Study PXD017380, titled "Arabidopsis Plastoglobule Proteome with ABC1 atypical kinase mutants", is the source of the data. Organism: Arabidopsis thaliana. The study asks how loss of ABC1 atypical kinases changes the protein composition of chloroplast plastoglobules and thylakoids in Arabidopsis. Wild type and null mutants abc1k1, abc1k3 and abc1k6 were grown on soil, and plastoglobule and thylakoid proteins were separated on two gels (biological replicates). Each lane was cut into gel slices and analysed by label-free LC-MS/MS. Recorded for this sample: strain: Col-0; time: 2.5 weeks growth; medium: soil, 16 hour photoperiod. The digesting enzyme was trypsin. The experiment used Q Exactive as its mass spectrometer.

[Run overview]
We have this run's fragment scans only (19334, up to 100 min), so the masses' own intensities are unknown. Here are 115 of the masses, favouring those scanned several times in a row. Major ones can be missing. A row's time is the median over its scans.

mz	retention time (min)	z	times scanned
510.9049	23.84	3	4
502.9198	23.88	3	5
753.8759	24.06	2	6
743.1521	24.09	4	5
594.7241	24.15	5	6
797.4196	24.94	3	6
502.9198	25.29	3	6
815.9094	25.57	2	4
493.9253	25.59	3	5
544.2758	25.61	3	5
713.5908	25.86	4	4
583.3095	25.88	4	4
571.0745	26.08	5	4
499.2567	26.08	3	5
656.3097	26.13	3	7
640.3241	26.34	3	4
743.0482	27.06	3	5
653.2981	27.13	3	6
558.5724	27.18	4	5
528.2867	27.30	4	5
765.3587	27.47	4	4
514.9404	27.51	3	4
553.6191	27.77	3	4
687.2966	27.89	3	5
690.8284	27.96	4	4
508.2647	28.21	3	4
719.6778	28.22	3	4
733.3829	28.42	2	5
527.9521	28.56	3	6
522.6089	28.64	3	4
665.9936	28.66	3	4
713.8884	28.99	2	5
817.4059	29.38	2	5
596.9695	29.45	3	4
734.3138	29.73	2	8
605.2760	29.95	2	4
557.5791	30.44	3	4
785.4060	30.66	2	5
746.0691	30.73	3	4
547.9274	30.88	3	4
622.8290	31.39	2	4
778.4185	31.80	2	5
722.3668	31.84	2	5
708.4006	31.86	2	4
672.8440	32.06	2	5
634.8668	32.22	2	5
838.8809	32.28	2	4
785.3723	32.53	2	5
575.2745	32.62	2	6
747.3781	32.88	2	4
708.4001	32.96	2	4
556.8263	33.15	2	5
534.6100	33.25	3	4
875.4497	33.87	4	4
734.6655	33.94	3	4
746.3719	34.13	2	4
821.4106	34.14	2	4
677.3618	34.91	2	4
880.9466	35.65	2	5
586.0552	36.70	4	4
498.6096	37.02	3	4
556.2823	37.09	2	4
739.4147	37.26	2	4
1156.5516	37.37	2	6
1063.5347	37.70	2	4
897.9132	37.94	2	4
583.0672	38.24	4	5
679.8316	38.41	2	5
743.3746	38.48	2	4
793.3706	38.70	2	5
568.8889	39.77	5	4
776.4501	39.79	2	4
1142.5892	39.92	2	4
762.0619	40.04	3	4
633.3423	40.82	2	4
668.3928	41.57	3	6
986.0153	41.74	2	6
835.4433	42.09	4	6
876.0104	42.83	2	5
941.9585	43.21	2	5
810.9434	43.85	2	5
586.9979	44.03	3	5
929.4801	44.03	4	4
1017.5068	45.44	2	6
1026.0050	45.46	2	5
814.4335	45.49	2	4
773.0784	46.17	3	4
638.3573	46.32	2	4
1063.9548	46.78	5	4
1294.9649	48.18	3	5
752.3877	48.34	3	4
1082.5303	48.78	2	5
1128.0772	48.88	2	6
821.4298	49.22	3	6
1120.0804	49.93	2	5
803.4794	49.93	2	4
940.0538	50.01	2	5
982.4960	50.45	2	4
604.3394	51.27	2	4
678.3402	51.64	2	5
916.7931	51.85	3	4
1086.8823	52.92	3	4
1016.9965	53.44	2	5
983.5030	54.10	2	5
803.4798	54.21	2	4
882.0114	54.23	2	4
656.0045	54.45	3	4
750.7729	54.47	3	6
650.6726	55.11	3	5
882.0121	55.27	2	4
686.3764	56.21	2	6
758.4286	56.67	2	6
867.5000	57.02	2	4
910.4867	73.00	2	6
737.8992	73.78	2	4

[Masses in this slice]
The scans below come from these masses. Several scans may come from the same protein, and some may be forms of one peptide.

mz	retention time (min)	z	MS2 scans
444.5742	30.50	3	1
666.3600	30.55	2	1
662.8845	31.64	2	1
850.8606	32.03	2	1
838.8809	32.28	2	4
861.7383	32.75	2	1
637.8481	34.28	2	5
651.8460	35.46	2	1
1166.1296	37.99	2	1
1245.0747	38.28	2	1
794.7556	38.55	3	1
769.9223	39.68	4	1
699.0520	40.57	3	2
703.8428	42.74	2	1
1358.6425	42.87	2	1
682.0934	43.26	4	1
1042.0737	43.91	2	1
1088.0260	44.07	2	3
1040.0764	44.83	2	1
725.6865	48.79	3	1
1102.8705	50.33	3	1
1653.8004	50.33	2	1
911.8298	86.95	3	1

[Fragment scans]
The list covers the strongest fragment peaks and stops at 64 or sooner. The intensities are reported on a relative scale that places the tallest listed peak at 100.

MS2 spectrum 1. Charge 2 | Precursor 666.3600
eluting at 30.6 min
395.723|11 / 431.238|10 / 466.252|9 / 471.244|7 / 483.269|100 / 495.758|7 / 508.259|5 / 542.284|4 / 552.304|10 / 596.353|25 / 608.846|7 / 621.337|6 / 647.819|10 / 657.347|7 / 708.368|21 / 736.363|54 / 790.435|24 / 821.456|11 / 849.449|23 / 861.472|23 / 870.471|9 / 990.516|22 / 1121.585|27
First choice: DLLEAH[Carbamidomethyl]IPPGGR
P(correct): 0.90
Source protein: Photosystem I P700 chlorophyll a apoprotein A2 (psaB, P56767)
Identified fragments:
m/z 483.269: y5
m/z 736.363: b6
m/z 596.353: y6
m/z 790.435: y7
m/z 849.449: b7
m/z 861.472: y8
m/z 990.516: y9
m/z 708.368: a6
m/z 821.456: a7
m/z 395.723: y7^2+
m/z 431.238: y8^2+
m/z 552.304: y10^2+
m/z 608.846: y11^2+
m/z 495.758: y9^2+
m/z 471.244: b4
m/z 542.284: b5

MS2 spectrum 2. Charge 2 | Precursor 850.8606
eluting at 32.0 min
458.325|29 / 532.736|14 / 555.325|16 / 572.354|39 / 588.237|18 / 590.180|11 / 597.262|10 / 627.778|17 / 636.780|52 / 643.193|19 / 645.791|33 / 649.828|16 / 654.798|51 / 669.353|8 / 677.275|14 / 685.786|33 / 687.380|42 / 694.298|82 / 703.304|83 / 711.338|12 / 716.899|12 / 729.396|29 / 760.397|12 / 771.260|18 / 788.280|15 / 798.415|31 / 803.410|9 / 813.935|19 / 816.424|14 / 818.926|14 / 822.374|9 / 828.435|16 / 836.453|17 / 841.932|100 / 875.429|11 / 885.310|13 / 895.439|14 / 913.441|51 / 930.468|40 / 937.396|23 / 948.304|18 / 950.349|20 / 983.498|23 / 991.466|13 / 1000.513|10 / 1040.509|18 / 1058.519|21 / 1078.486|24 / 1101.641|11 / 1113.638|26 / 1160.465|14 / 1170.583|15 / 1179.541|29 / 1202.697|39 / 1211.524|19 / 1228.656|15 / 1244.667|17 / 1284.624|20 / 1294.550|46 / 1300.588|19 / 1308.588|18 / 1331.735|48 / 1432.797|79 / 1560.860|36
First choice: DYNPEQNEDNVLAR + an aluminium ion in place of three protons (+23.958 Da) (site open)
P(correct): 0.90
Source protein: Photosystem I P700 chlorophyll a apoprotein A2 (psaB, P56767)
Identified fragments:
m/z 703.304: y12-17^2+
m/z 654.798: y11^2+
m/z 913.441: y8-17
m/z 687.380: y6
m/z 930.468: y8
m/z 572.354: y5
m/z 645.791: y11-18^2+
m/z 798.415: y7-18
m/z 1058.519: y9
m/z 643.193: b5
m/z 1211.524: y10
m/z 1308.588: y11
m/z 771.260: b6
m/z 1040.509: y9-18
m/z 555.325: y5-17
m/z 816.424: y7
m/z 885.310: b7
m/z 597.262: y10-18^2+

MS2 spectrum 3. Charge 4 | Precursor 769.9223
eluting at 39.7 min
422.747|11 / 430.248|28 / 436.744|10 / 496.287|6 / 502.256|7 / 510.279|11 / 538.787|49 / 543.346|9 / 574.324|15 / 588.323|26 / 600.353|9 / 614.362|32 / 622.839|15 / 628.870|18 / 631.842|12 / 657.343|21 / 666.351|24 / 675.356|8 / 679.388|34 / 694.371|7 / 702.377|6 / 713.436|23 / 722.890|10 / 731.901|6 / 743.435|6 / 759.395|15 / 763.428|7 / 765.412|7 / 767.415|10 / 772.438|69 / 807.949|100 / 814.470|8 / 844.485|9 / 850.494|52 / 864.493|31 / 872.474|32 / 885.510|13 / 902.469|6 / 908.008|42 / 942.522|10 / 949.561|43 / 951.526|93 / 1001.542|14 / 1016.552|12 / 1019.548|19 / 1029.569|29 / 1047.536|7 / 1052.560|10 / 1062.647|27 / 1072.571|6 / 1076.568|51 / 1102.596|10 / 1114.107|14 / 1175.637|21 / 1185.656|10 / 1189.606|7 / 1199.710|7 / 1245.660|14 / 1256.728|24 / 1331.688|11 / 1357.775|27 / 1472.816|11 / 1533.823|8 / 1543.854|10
First choice: LNHHLSGLFGVSSLAWTGHLVHVAIPASR
P(correct): 0.99
Source protein: Photosystem I P700 chlorophyll a apoprotein A2 (psaB, P56767)
Identified fragments:
m/z 807.949: y15^2+
m/z 951.526: y18^2+
m/z 772.438: y14^2+
m/z 850.494: y8
m/z 1076.568: b10
m/z 538.787: b10^2+
m/z 949.561: y9
m/z 908.008: y17^2+
m/z 679.388: y13^2+
m/z 614.362: y6
m/z 872.474: b8
m/z 864.493: y16^2+
m/z 1029.569: y20^2+
m/z 430.248: y4
m/z 1357.775: y13
m/z 1062.647: y10
m/z 588.323: b11^2+
m/z 1256.728: y12
m/z 666.351: b13-18^2+
m/z 713.436: y7
m/z 1175.637: b11
m/z 1019.548: b9
m/z 628.870: y12^2+
m/z 622.839: b12-18^2+
m/z 759.395: b7
m/z 1245.660: b12-17
m/z 1001.542: b9-18
m/z 1114.107: b21^2+
m/z 631.842: b12^2+
m/z 510.279: b9^2+
m/z 1331.688: b13-18
m/z 722.890: b14-18^2+
m/z 436.744: b8^2+
m/z 942.522: y18-18^2+
m/z 1543.854: y14
m/z 767.415: b15^2+
m/z 844.485: a8
m/z 600.353: y11^2+
m/z 1533.823: b15
m/z 675.356: b13^2+
m/z 502.256: b4
m/z 1199.710: y11
m/z 763.428: y14-18^2+
m/z 765.412: p-18^4+
m/z 702.377: b6
m/z 731.901: b14^2+
m/z 902.469: b17-17^2+
Likely interfering peptide: YEDLMAAGIIDPTK (2+), giving y7 743.435, y8 814.470, y9 885.510, y10 1016.552

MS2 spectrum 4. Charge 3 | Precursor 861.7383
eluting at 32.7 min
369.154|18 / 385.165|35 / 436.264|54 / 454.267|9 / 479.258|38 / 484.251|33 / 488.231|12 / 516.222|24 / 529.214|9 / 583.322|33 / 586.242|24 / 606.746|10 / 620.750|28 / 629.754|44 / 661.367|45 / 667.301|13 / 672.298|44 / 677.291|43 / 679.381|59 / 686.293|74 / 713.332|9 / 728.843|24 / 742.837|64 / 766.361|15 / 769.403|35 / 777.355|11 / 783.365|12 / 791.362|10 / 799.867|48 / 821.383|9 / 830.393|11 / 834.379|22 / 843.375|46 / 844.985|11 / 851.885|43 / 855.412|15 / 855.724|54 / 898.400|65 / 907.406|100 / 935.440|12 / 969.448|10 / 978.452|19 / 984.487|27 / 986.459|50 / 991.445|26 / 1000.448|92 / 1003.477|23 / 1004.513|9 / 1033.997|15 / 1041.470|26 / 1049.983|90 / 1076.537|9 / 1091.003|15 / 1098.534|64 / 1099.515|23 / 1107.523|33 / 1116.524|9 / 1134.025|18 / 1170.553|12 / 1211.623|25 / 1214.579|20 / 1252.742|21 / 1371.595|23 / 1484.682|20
First choice: no confident match

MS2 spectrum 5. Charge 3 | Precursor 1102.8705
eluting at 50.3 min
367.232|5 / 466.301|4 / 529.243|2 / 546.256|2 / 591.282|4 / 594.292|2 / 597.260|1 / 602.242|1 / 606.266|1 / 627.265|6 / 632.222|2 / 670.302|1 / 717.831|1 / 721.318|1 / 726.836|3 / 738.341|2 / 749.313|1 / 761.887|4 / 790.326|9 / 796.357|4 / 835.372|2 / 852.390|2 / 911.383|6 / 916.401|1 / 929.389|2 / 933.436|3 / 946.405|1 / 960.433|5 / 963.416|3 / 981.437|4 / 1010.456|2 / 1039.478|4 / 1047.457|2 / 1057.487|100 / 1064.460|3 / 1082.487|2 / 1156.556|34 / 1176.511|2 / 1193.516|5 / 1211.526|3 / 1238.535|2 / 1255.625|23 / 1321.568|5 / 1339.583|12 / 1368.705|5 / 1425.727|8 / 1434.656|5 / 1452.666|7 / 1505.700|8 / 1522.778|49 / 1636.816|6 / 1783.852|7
First choice: TIDNFFNETEQLAFNPGLVVPGIYYSDDK
P(correct): 0.99
Source protein: Catalase-3 (CAT3, Q42547)
Identified fragments:
m/z 1057.487: y9
m/z 1522.778: y14
m/z 1156.556: y10
m/z 1255.625: y11
m/z 1339.583: b11
m/z 790.326: y6
m/z 1425.727: y13
m/z 1505.700: b13-18
m/z 1452.666: b12
m/z 1636.816: y15
m/z 627.265: y5
m/z 367.232: int(PGLV)
m/z 1321.568: b11-18
m/z 1434.656: b12-18
m/z 960.433: y8
m/z 1193.516: b10-18
m/z 1368.705: y12
m/z 981.437: b8
m/z 1039.478: y9-18
m/z 466.301: int(PGLVV)
m/z 761.887: y14^2+
m/z 591.282: b5
m/z 1211.526: b10
m/z 963.416: b8-18
m/z 1064.460: b9-18
m/z 1082.487: b9
m/z 852.390: b7
m/z 738.341: b6
m/z 835.372: b7-17
m/z 594.292: int(PGIYY)
m/z 529.243: y9^2+
m/z 721.318: b6-17

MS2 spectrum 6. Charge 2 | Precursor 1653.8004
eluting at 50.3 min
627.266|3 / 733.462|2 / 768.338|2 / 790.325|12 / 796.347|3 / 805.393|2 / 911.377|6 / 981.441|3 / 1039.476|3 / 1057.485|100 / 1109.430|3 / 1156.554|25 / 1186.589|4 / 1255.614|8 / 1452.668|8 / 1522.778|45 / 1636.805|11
Same neutral mass as scan 5, in a different charge state and at about the same time. Shared peaks include that scan's b8, b12, y5, y6, y9, y10, y11 and y14.
First choice: TIDNFFNETEQLAFNPGLVVPGIYYSDDK
P(correct): 0.90
Source protein: Catalase-3 (CAT3, Q42547)
Identified fragments:
m/z 1057.485: y9
m/z 1522.778: y14
m/z 1156.554: y10
m/z 790.325: y6
m/z 1255.614: y11
m/z 1452.668: b12
m/z 981.441: b8
m/z 1039.476: y9-18
m/z 627.266: y5

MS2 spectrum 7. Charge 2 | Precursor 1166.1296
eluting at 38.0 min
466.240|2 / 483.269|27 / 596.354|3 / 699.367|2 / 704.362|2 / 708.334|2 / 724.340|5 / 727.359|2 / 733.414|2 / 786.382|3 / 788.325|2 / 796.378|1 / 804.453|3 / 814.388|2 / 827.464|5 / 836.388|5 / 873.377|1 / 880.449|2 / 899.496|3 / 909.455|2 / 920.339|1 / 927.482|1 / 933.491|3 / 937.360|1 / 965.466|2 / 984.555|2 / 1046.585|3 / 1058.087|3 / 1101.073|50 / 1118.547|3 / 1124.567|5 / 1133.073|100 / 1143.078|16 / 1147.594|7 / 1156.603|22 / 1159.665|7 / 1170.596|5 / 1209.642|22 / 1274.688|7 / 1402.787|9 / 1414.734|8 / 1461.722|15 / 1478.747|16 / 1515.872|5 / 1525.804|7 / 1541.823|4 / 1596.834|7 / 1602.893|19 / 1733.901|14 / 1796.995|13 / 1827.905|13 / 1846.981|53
First choice: TNFGIGHSIKDLLEAHIPPGGR at M+2
P(correct): 0.99
Source protein: Photosystem I P700 chlorophyll a apoprotein A2 (psaB, P56767)
Identified fragments:
m/z 1846.981: b17
m/z 483.269: y5
m/z 1156.603: p-17^2+
m/z 1602.893: y15
m/z 1733.901: b16
m/z 1796.995: y17
m/z 1402.787: y13
m/z 1159.665: y11
m/z 1525.804: b14
m/z 1596.834: b15
m/z 1274.688: y12
m/z 1515.872: y14
m/z 1170.596: b11
m/z 1046.585: y10
m/z 804.453: y8
m/z 933.491: y9
m/z 596.354: y6
m/z 466.240: y5-17
m/z 814.388: b8
m/z 909.455: b9-18
m/z 733.414: y7
m/z 727.359: b7
m/z 927.482: b9
m/z 796.378: b8-18

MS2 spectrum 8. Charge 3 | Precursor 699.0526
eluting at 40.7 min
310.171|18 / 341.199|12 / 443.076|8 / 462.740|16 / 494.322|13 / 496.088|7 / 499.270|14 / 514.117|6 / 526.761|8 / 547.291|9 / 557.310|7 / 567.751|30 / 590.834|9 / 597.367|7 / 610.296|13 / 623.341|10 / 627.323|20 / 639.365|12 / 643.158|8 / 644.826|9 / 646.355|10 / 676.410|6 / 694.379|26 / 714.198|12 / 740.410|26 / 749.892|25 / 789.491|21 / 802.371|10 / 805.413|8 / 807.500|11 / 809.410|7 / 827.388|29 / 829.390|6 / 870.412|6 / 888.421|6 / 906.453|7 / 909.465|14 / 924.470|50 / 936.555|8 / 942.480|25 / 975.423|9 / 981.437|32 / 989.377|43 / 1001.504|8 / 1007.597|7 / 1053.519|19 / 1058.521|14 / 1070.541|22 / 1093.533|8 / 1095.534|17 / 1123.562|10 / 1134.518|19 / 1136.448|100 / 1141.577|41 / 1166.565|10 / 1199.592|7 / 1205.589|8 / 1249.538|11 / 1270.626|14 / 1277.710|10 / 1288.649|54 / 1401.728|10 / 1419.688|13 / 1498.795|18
First choice: QILIEPIFAQW[Oxidation]IQSAHGK
P(correct): 0.90
Source protein: Photosystem I P700 chlorophyll a apoprotein A2 (psaB, P56767)
Identified fragments:
m/z 1288.649: y11
m/z 924.470: y8-18
m/z 1141.577: y10
m/z 740.410: y7
m/z 749.892: y13^2+
m/z 942.480: y8
m/z 1070.541: y9
m/z 789.491: b7-18
m/z 627.323: y6
m/z 1053.519: y9-17
m/z 1498.795: y13
m/z 462.740: y8-18^2+
m/z 499.270: y5
m/z 1270.626: y11-18
m/z 610.296: y6-17
m/z 341.199: y3
m/z 807.500: b7
m/z 1401.728: y12
m/z 1123.562: y10-18
m/z 644.826: y11^2+
m/z 936.555: b8-18
m/z 805.413: y14-18^2+
m/z 526.761: y9-18^2+
m/z 597.367: b5
m/z 557.310: int(PIFAQ)
m/z 1007.597: b9-18
m/z 676.410: b6-18

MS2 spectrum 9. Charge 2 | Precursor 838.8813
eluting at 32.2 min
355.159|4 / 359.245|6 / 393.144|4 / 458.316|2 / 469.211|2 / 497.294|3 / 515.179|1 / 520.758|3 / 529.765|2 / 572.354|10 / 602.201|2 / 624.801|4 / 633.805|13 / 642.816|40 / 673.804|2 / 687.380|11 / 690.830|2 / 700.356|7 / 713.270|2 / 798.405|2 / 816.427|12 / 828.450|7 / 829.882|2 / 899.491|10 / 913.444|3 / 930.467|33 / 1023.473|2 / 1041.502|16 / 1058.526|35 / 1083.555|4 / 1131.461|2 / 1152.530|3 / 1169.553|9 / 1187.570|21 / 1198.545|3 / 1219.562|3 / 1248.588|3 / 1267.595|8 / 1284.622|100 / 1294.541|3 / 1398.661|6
Compared with scan 2, the neutral mass is about 23.96 Da lighter. The peaks in common include that scan's y5, y6, y7, y8 and y9. Shifted by that mass, divided by the ion's charge: scan 2's y10 to 1187.570, y11 to 1284.622, y11^2+ to 642.816.
First choice: DYNPEQNEDNVLAR
P(correct): 0.99
Source protein: Photosystem I P700 chlorophyll a apoprotein A2 (psaB, P56767)
Identified fragments:
m/z 1284.622: y11
m/z 642.816: y11^2+
m/z 1058.526: y9
m/z 930.467: y8
m/z 1187.570: y10
m/z 1041.502: y9-17
m/z 633.805: y11-18^2+
m/z 816.427: y7
m/z 687.380: y6
m/z 572.354: y5
m/z 1169.553: y10-18
m/z 1267.595: y11-17
m/z 1398.661: y12
m/z 359.245: y3
m/z 393.144: b3
m/z 913.444: y8-17
m/z 520.758: y9-18^2+
m/z 829.882: p-18^2+
m/z 690.830: y12-18^2+
m/z 529.765: y9^2+

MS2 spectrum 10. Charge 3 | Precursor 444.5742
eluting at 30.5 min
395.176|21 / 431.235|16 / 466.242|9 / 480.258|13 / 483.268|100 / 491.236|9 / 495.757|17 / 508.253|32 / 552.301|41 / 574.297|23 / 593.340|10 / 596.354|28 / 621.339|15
First choice: DLLEAH[Carbamidomethyl]IPPGGR
P(correct): 0.35
Other contenders: other (prob. 0.65)
Source protein: Photosystem I P700 chlorophyll a apoprotein A2 (psaB, P56767), if the peptide is right
Identified fragments:
m/z 483.268: y5
m/z 552.301: y10^2+
m/z 508.253: int(LEAH[Carbamidomethyl])
m/z 596.354: y6
m/z 495.757: y9^2+
m/z 431.235: y8^2+
m/z 466.242: y5-17

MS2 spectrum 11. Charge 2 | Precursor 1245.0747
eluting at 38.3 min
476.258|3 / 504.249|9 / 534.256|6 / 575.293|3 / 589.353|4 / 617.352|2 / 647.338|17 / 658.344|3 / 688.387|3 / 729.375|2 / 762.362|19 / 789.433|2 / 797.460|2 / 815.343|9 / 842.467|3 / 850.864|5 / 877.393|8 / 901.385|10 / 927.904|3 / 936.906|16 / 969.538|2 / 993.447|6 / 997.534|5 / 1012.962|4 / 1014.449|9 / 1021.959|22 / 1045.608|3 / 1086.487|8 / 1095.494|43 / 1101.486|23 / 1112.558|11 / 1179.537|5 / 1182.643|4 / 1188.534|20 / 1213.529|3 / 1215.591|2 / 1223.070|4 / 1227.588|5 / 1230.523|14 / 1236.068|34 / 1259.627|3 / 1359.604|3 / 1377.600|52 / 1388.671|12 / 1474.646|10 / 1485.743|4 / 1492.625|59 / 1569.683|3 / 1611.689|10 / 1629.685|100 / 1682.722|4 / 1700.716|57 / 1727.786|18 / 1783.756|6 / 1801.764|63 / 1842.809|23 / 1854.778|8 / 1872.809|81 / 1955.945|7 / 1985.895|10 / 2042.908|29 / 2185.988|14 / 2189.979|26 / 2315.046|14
First choice: IWFGIATAHDFESHDDITEER
P(correct): 0.99
Source protein: Photosystem I P700 chlorophyll a apoprotein A2 (psaB, P56767)
Identified fragments:
m/z 1629.685: y13
m/z 1872.809: y16
m/z 1801.764: y15
m/z 1492.625: y12
m/z 1700.716: y14
m/z 1377.600: y11
m/z 1095.494: y19^2+
m/z 1236.068: p-18^2+
m/z 2042.908: y18
m/z 2189.979: y19
m/z 1101.486: y9
m/z 1842.809: b16
m/z 1021.959: y18^2+
m/z 1188.534: y20^2+
m/z 762.362: y6
m/z 1727.786: b15
m/z 647.338: y5
m/z 936.906: y16^2+
m/z 2185.988: b19
m/z 1230.523: y10
m/z 2315.046: b20
m/z 1388.671: b12
m/z 1112.558: b10
m/z 901.385: y15^2+
m/z 1985.895: y17
m/z 1611.689: y13-18
m/z 815.343: y13^2+
m/z 1014.449: y8
m/z 877.393: y7
m/z 1854.778: y16-18
m/z 1086.487: y19-18^2+
m/z 993.447: y17^2+
m/z 1783.756: y15-18
m/z 534.256: y4
m/z 997.534: b9
m/z 850.864: y14^2+
m/z 1179.537: y20-18^2+
m/z 1682.722: y14-18
m/z 1012.962: y18-18^2+
m/z 589.353: a5
m/z 1259.627: b11
m/z 927.904: y16-18^2+
m/z 688.387: b6
m/z 842.467: b8-18
m/z 617.352: b5
m/z 969.538: a9
m/z 789.433: b7

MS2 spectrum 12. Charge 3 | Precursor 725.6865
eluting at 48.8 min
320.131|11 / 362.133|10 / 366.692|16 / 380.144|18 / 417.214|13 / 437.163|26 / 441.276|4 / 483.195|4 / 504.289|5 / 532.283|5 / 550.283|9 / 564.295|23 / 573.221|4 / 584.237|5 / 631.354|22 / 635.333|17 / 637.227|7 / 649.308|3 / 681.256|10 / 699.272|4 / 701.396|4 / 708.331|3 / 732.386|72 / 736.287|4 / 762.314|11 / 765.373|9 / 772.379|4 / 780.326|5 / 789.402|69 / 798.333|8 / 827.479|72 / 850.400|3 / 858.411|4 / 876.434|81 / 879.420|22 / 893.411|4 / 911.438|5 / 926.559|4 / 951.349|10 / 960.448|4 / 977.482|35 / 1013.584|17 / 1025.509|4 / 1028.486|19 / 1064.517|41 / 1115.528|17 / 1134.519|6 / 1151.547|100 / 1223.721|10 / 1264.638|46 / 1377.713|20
First choice: TS[Formyl]YGFDVLLSSTSGPAFNAGR
P(correct): 0.40
Other contenders: [Formyl]-TSYGFDVLLSSTSGPAFNAGR (prob. 0.25); T[Formyl]SYGFDVLLSSTSGPAFNAGR (prob. 0.20)
Source protein: Photosystem I P700 chlorophyll a apoprotein A2 (psaB, P56767)
Identified fragments, assuming the first:
m/z 1151.547: y12
m/z 876.434: y9
m/z 732.386: y7
m/z 789.402: y8
m/z 1264.638: y13
m/z 1064.517: y11
m/z 977.482: y10
m/z 437.163: b4
m/z 564.295: y5
m/z 1377.713: y14
m/z 1028.486: y20-18^2+
m/z 380.144: b3
m/z 635.333: y6
m/z 366.692: y7^2+
m/z 417.214: y4
m/z 362.133: b3-18
m/z 681.256: b6-18
m/z 798.333: b7
m/z 1134.519: y12-17
m/z 584.237: b5
m/z 780.326: b7-18
m/z 893.411: b8-18
m/z 772.379: y8-17
m/z 960.448: y10-17
m/z 699.272: b6
m/z 858.411: y9-18

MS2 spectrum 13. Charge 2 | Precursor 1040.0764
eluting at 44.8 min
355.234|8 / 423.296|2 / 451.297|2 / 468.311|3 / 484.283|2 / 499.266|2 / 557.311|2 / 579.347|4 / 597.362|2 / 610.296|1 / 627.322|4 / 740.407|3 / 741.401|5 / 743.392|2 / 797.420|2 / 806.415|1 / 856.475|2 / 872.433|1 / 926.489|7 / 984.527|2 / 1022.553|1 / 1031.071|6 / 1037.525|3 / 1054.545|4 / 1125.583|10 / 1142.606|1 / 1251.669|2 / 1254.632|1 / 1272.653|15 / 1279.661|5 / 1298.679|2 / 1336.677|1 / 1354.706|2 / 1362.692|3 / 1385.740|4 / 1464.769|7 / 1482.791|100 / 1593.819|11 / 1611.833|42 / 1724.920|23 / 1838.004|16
Relative to scan 8, this peptide measures about 16.00 Da lighter. Shared peaks include scan 8's b5, y5, y6 and y7. Shifted by that mass: scan 8's y8 to 926.489, y9 to 1054.545, y10 to 1125.583, y11 to 1272.653, y12 to 1385.740.
First choice: QILIEPIFAQWIQSAHGK
P(correct): 0.99
Source protein: Photosystem I P700 chlorophyll a apoprotein A2 (psaB, P56767)
Identified fragments:
m/z 1482.791: y13
m/z 1611.833: y14
m/z 1724.920: y15
m/z 1838.004: y16
m/z 1272.653: y11
m/z 1593.819: y14-18
m/z 1125.583: y10
m/z 355.234: b3
m/z 1464.769: y13-18
m/z 926.489: y8
m/z 1031.071: p-18^2+
m/z 1385.740: y12
m/z 1054.545: y9
m/z 627.322: y6
m/z 579.347: b5-18
m/z 740.407: y7
m/z 1037.525: y9-17
m/z 499.266: y5
m/z 451.297: b4-17
m/z 597.362: b5
m/z 743.392: int(PIFAQW)
m/z 797.420: y14-18^2+
m/z 557.311: int(PIFAQ)
m/z 610.296: y6-17
m/z 1254.632: y11-18
m/z 806.415: y14^2+

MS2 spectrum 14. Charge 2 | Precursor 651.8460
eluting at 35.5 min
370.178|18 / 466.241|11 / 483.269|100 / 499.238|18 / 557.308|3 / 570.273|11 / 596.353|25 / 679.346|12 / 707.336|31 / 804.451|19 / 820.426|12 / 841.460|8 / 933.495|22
First choice: [Formyl]-DLLEAHIPPGGR
P(correct): 0.40
Other contenders: other (prob. 0.60)
Source protein: Photosystem I P700 chlorophyll a apoprotein A2 (psaB, P56767), if the peptide is right
Identified fragments:
m/z 483.269: y5
m/z 707.336: b6
m/z 596.353: y6
m/z 933.495: y9
m/z 804.451: y8
m/z 499.238: b4
m/z 679.346: a6
m/z 820.426: b7
m/z 466.241: y5-17
m/z 570.273: b5

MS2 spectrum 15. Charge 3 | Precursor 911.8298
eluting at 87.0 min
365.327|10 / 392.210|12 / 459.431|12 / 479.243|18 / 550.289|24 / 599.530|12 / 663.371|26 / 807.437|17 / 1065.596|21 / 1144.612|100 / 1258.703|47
First choice: LVGLAHFSVGYIFTYAAFLIASTSGK
P(correct): 0.60
Other contenders: other (prob. 0.40)
Source protein: Photosystem I P700 chlorophyll a apoprotein A2 (psaB, P56767), if the peptide is right
Identified fragments:
m/z 1144.612: b11
m/z 663.371: y7
m/z 550.289: y6
m/z 1065.596: y11
m/z 479.243: y5
m/z 807.437: b8-18
m/z 392.210: y4

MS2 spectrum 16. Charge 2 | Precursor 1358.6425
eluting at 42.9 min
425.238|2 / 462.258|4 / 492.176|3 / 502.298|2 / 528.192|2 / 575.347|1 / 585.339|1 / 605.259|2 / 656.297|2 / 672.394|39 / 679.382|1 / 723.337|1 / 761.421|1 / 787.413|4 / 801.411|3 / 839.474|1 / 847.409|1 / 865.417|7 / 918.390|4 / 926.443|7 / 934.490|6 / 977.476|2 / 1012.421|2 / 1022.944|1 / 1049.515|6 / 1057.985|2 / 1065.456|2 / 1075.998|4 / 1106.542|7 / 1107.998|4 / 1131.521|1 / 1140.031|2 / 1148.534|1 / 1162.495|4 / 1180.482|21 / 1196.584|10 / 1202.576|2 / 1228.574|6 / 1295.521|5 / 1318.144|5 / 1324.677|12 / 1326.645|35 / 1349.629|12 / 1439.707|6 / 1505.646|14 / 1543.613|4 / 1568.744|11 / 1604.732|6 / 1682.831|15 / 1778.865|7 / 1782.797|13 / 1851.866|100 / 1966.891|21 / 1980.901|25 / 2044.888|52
First choice: LFIQTM[Oxidation]DPADEDKFDFDPLDVTK
P(correct): 0.99
Source protein: Catalase-3 (CAT3, Q42547)
Identified fragments:
m/z 1851.866: y16
m/z 2044.888: b17
m/z 672.394: y6
m/z 1326.645: p-64^2+
m/z 1980.901: b17-64
m/z 1966.891: y17
m/z 1782.797: b15
m/z 1349.629: p-18^2+
m/z 1324.677: y11
m/z 1568.744: y13
m/z 1196.584: y10
m/z 865.417: b7
m/z 926.443: y16^2+
m/z 934.490: y8
m/z 1228.574: y21^2+
m/z 1439.707: y12
m/z 1049.515: y9
m/z 1075.998: y19-64^2+
m/z 462.258: y4
m/z 1107.998: y19^2+
m/z 787.413: y7
m/z 492.176: int(QTM[Oxidation]D)
m/z 801.411: b7-64
m/z 425.238: int(PLDV)
m/z 502.298: b4
m/z 528.192: int(PADED)
m/z 1131.521: b10-17
m/z 1148.534: b10
m/z 847.409: b7-18
m/z 585.339: b5-18
m/z 575.347: y5
m/z 1022.944: b17^2+

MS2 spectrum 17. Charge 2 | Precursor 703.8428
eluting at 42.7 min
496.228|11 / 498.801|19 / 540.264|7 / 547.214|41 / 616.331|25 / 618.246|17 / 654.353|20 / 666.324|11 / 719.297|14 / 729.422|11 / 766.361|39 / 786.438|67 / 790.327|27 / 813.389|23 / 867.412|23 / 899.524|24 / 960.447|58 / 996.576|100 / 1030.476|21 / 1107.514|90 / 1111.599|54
Against scan 11, this peptide measures about 1082.46 Da lighter. Moved by the same mass: scan 11's y13 to 547.214 (y4 here), y14 to 618.246 (y5 here), y15 to 719.297 (y6 here), y16 to 790.327 (y7 here), y18 to 960.447 (y9 here).
First choice: IWFGIATAHDFE
P(correct): 0.99
Source protein: Photosystem I P700 chlorophyll a apoprotein A2 (psaB, P56767)
Identified fragments:
m/z 1107.514: y10
m/z 960.447: y9
m/z 547.214: y4
m/z 790.327: y7
m/z 618.246: y5
m/z 719.297: y6

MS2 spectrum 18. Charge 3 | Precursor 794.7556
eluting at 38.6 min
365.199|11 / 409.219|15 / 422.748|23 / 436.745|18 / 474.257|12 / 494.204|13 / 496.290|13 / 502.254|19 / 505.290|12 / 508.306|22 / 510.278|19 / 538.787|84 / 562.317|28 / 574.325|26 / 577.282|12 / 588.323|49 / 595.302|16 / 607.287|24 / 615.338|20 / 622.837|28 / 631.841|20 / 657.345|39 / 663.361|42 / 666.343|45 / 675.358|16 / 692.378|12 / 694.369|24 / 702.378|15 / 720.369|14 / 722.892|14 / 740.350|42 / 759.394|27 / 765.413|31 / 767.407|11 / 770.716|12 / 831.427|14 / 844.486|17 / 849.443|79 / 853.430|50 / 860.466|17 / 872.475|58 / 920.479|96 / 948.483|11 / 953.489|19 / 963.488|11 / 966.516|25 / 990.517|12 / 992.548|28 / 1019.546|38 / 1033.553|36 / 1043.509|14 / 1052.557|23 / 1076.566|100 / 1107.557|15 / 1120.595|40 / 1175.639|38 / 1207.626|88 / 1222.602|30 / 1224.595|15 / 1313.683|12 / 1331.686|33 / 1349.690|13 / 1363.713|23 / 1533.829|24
Relative to scan 3, the neutral mass is about 694.42 Da lighter. The peaks in common include scan 3's b10, b10^2+, b11, b11^2+, b12^2+, b13^2+, b15 and b15^2+. Shifted by that mass: that scan's y11 to 505.290 (y4 here), y12 to 562.317 (y5 here), y13 to 663.361 (y6 here), y14 to 849.443 (y7 here).
First choice: LNHHLSGLFGVSSLAWTGHLVH
P(correct): 0.99
Source protein: Photosystem I P700 chlorophyll a apoprotein A2 (psaB, P56767)
Identified fragments:
m/z 1076.566: b10
m/z 920.479: y8
m/z 1207.626: y11
m/z 538.787: b10^2+
m/z 849.443: y7
m/z 872.475: b8
m/z 588.323: b11^2+
m/z 666.343: b13-18^2+
m/z 663.361: y6
m/z 1120.595: y10
m/z 1019.546: b9
m/z 1175.639: b11
m/z 1033.553: y9
m/z 1331.686: b13-18
m/z 562.317: y5
m/z 622.837: b12-18^2+
m/z 759.394: b7
m/z 1533.829: b15
m/z 1363.713: y13
m/z 615.338: b5
m/z 631.841: b12^2+
m/z 510.278: b9^2+
m/z 502.254: b4
m/z 436.745: b8^2+
m/z 860.466: b16^2+
m/z 844.486: a8
m/z 675.358: b13^2+
m/z 409.219: int(TGHL)
m/z 702.378: b6
m/z 722.892: b14-18^2+
m/z 831.427: y7-18
m/z 1349.690: b13
m/z 505.290: y4
m/z 474.257: a4
m/z 767.407: b15^2+
m/z 365.199: b3

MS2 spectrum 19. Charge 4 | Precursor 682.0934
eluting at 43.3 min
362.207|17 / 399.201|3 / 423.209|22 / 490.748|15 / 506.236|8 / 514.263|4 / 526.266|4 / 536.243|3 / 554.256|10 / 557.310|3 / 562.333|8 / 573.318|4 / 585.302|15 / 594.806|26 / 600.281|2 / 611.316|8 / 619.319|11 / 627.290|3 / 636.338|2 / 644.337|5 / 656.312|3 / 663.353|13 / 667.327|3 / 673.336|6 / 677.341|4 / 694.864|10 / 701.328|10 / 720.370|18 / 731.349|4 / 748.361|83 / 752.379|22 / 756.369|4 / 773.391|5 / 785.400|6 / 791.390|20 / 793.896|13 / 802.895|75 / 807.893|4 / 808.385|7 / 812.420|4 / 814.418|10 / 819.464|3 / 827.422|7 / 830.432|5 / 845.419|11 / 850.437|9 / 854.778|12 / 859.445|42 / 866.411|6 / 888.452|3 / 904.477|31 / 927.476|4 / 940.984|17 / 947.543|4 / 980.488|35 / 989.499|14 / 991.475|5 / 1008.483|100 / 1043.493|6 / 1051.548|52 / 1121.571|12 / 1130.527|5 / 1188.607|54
First choice: YADRLEPYITDTVHFINDSISQK
P(correct): 0.99
Source protein: Adenylosuccinate synthetase, chloroplastic (PURA, Q96529)
Identified fragments:
m/z 1008.483: b8
m/z 748.361: b6
m/z 802.895: y14^2+
m/z 1188.607: y10
m/z 1051.548: y9
m/z 859.445: y15^2+
m/z 980.488: y17-18^2+
m/z 904.477: y8
m/z 594.806: y10^2+
m/z 752.379: y13^2+
m/z 423.209: b7^2+
m/z 791.390: y7
m/z 720.370: a6
m/z 940.984: y16^2+
m/z 362.207: y3
m/z 989.499: y17^2+
m/z 793.896: y14-18^2+
m/z 854.778: y22^3+
m/z 1121.571: b9
m/z 845.419: b7
m/z 619.319: b5
m/z 694.864: y12^2+
m/z 850.437: y15-18^2+
m/z 506.236: b4
m/z 644.337: y11^2+
m/z 773.391: y7-18
m/z 731.349: b6-17
m/z 514.263: int(DRLE)
m/z 677.341: y6
m/z 526.266: y9^2+

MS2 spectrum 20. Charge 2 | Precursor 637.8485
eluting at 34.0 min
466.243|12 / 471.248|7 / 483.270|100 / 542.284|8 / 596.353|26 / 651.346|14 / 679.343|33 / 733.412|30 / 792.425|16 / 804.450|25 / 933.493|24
Compared with scan 1, the neutral mass is about 57.02 Da lighter. Recurring here: scan 1's b4, b5, y5 and y6. Shifted by that mass: scan 1's b6 to 679.343, b7 to 792.425, y7 to 733.412, y8 to 804.450, y9 to 933.493.
First choice: DLLEAHIPPGGR
P(correct): 0.90
Source protein: Photosystem I P700 chlorophyll a apoprotein A2 (psaB, P56767)
Identified fragments:
m/z 483.270: y5
m/z 679.343: b6
m/z 733.412: y7
m/z 596.353: y6
m/z 804.450: y8
m/z 933.493: y9
m/z 792.425: b7
m/z 651.346: a6
m/z 466.243: y5-17
m/z 542.284: b5
m/z 471.248: b4

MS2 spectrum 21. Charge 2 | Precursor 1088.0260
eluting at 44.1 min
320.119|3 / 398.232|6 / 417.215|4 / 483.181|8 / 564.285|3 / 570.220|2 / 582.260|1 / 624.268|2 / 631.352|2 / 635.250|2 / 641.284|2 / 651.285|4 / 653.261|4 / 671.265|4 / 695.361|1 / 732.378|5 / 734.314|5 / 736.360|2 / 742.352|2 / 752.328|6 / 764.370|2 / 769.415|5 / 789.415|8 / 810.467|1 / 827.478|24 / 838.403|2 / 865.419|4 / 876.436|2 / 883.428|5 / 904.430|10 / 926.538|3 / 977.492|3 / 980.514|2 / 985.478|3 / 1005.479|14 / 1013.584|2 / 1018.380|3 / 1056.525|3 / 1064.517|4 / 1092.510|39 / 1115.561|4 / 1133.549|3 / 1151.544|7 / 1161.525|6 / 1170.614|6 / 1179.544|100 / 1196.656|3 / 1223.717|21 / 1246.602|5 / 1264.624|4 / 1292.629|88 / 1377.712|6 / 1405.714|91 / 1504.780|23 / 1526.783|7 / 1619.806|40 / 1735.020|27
First choice: TSYGFDVLLSSTS[Formyl]GPAFNAGR
P(correct): 0.75
Other contenders: TSYGFDVLLSST[Formyl]SGPAFNAGR (prob. 0.15); other (prob. 0.10)
Source protein: Photosystem I P700 chlorophyll a apoprotein A2 (psaB, P56767)
Identified fragments, assuming the first:
m/z 1179.544: y12
m/z 1405.714: y14
m/z 1292.629: y13
m/z 1619.806: y16
m/z 1092.510: y11
m/z 1504.780: y15
m/z 1005.479: y10
m/z 904.430: y9
m/z 1161.525: y12-18
m/z 752.328: b7-18
m/z 883.428: b8
m/z 732.378: y7
m/z 865.419: b8-18
m/z 653.261: b6-18
m/z 671.265: b6
m/z 564.285: y5
m/z 985.478: y19-17^2+

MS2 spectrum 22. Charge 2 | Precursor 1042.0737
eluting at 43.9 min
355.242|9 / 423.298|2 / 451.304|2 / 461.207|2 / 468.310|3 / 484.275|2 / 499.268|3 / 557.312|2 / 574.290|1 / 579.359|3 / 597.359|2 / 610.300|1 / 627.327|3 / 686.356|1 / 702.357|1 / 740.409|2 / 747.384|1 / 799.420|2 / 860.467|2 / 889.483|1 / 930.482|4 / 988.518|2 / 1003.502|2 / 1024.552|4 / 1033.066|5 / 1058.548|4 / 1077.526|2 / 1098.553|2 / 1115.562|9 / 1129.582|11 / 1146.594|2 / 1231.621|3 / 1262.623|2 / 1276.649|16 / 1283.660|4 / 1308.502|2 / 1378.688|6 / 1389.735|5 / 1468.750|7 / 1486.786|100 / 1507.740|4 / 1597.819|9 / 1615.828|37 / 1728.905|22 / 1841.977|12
Against scan 13, this peptide measures about 3.99 Da heavier. Recurring here: scan 13's b5, y5, y6 and y7. Moved by the same mass: scan 13's y8 to 930.482, y9 to 1058.548, y10 to 1129.582, y11 to 1276.649, y12 to 1389.735.
First choice: QILIEPIFAQW[Trp->Kynurenin]IQSAHGK
P(correct): 0.90
Source protein: Photosystem I P700 chlorophyll a apoprotein A2 (psaB, P56767)
Identified fragments:
m/z 1486.786: y13
m/z 1615.828: y14
m/z 1728.905: y15
m/z 1276.649: y11
m/z 1841.977: y16
m/z 1129.582: y10
m/z 1597.819: y14-18
m/z 1468.750: y13-18
m/z 1033.066: p-18^2+
m/z 1389.735: y12
m/z 1058.548: y9
m/z 930.482: y8
m/z 627.327: y6
m/z 579.359: b5-18
m/z 499.268: y5
m/z 468.310: b4
m/z 799.420: y14-18^2+
m/z 597.359: b5
m/z 557.312: int(PIFAQ)
m/z 740.409: y7
m/z 610.300: y6-17
m/z 686.356: y12-18^2+
m/z 747.384: int(PIFAQW[Trp->Kynurenin])

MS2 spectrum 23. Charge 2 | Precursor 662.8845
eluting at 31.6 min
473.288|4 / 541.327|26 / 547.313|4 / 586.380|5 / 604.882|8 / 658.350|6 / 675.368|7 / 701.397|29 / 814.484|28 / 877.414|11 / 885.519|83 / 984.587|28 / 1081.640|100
First choice: DKPVALS[Formyl]IVQAR
P(correct): 0.90
Source protein: Photosystem I P700 chlorophyll a apoprotein A2 (psaB, P56767)
Identified fragments:
m/z 1081.640: y10
m/z 885.519: y8
m/z 701.397: y6
m/z 814.484: y7
m/z 984.587: y9
m/z 541.327: y10^2+
m/z 473.288: y4

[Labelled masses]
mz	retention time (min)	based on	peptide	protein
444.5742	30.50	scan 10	DLLEAH[Carbamidomethyl]IPPGGR (only a guess)	psaB, if the peptide is right
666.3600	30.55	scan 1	DLLEAH[Carbamidomethyl]IPPGGR	psaB
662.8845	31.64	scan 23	DKPVALS[Formyl]IVQAR	psaB
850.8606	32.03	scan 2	DYNPEQNEDNVLAR plus an aluminium ion in place of three protons (+23.958 Da), site not determined	psaB
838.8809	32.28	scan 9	DYNPEQNEDNVLAR	psaB
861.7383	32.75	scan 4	unassigned	-
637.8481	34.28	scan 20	DLLEAHIPPGGR	psaB
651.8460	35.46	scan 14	[Formyl]-DLLEAHIPPGGR (only a guess)	psaB, if the peptide is right
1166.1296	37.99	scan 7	TNFGIGHSIKDLLEAHIPPGGR at M+2	psaB
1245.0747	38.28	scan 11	IWFGIATAHDFESHDDITEER	psaB
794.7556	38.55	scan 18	LNHHLSGLFGVSSLAWTGHLVH	psaB
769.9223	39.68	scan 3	LNHHLSGLFGVSSLAWTGHLVHVAIPASR	psaB
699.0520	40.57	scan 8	QILIEPIFAQW[Oxidation]IQSAHGK	psaB
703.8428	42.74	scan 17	IWFGIATAHDFE	psaB
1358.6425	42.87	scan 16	LFIQTM[Oxidation]DPADEDKFDFDPLDVTK	CAT3
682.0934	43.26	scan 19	YADRLEPYITDTVHFINDSISQK	PURA
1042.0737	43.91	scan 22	QILIEPIFAQW[Trp->Kynurenin]IQSAHGK	psaB
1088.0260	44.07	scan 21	TSYGFDVLLSSTS[Formyl]GPAFNAGR (site uncertain)	psaB
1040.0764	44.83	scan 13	QILIEPIFAQWIQSAHGK	psaB
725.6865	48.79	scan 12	TS[Formyl]YGFDVLLSSTSGPAFNAGR (site uncertain)	psaB
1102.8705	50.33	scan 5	TIDNFFNETEQLAFNPGLVVPGIYYSDDK	CAT3
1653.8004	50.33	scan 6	TIDNFFNETEQLAFNPGLVVPGIYYSDDK	CAT3
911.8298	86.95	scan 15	LVGLAHFSVGYIFTYAAFLIASTSGK (uncertain)	psaB, if the peptide is right

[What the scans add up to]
- Scans 1, 2, 3, 7, 8, 9, 11, 12, 13, 17, 18, 20, 21, 22 and 23: 10 peptides of Photosystem I P700 chlorophyll a apoprotein A2 (psaB, P56767). These scans cover residues 21-41, 175-203, 293-314, 397-410, 452-490 and 695-706 of its 734 residues. Scans 10, 14 and 15 may belong here too.
- Scans 5, 6 and 16: 2 peptides of Catalase-3 (CAT3, Q42547). These scans cover residues 269-291 and 311-339 of its 492 residues.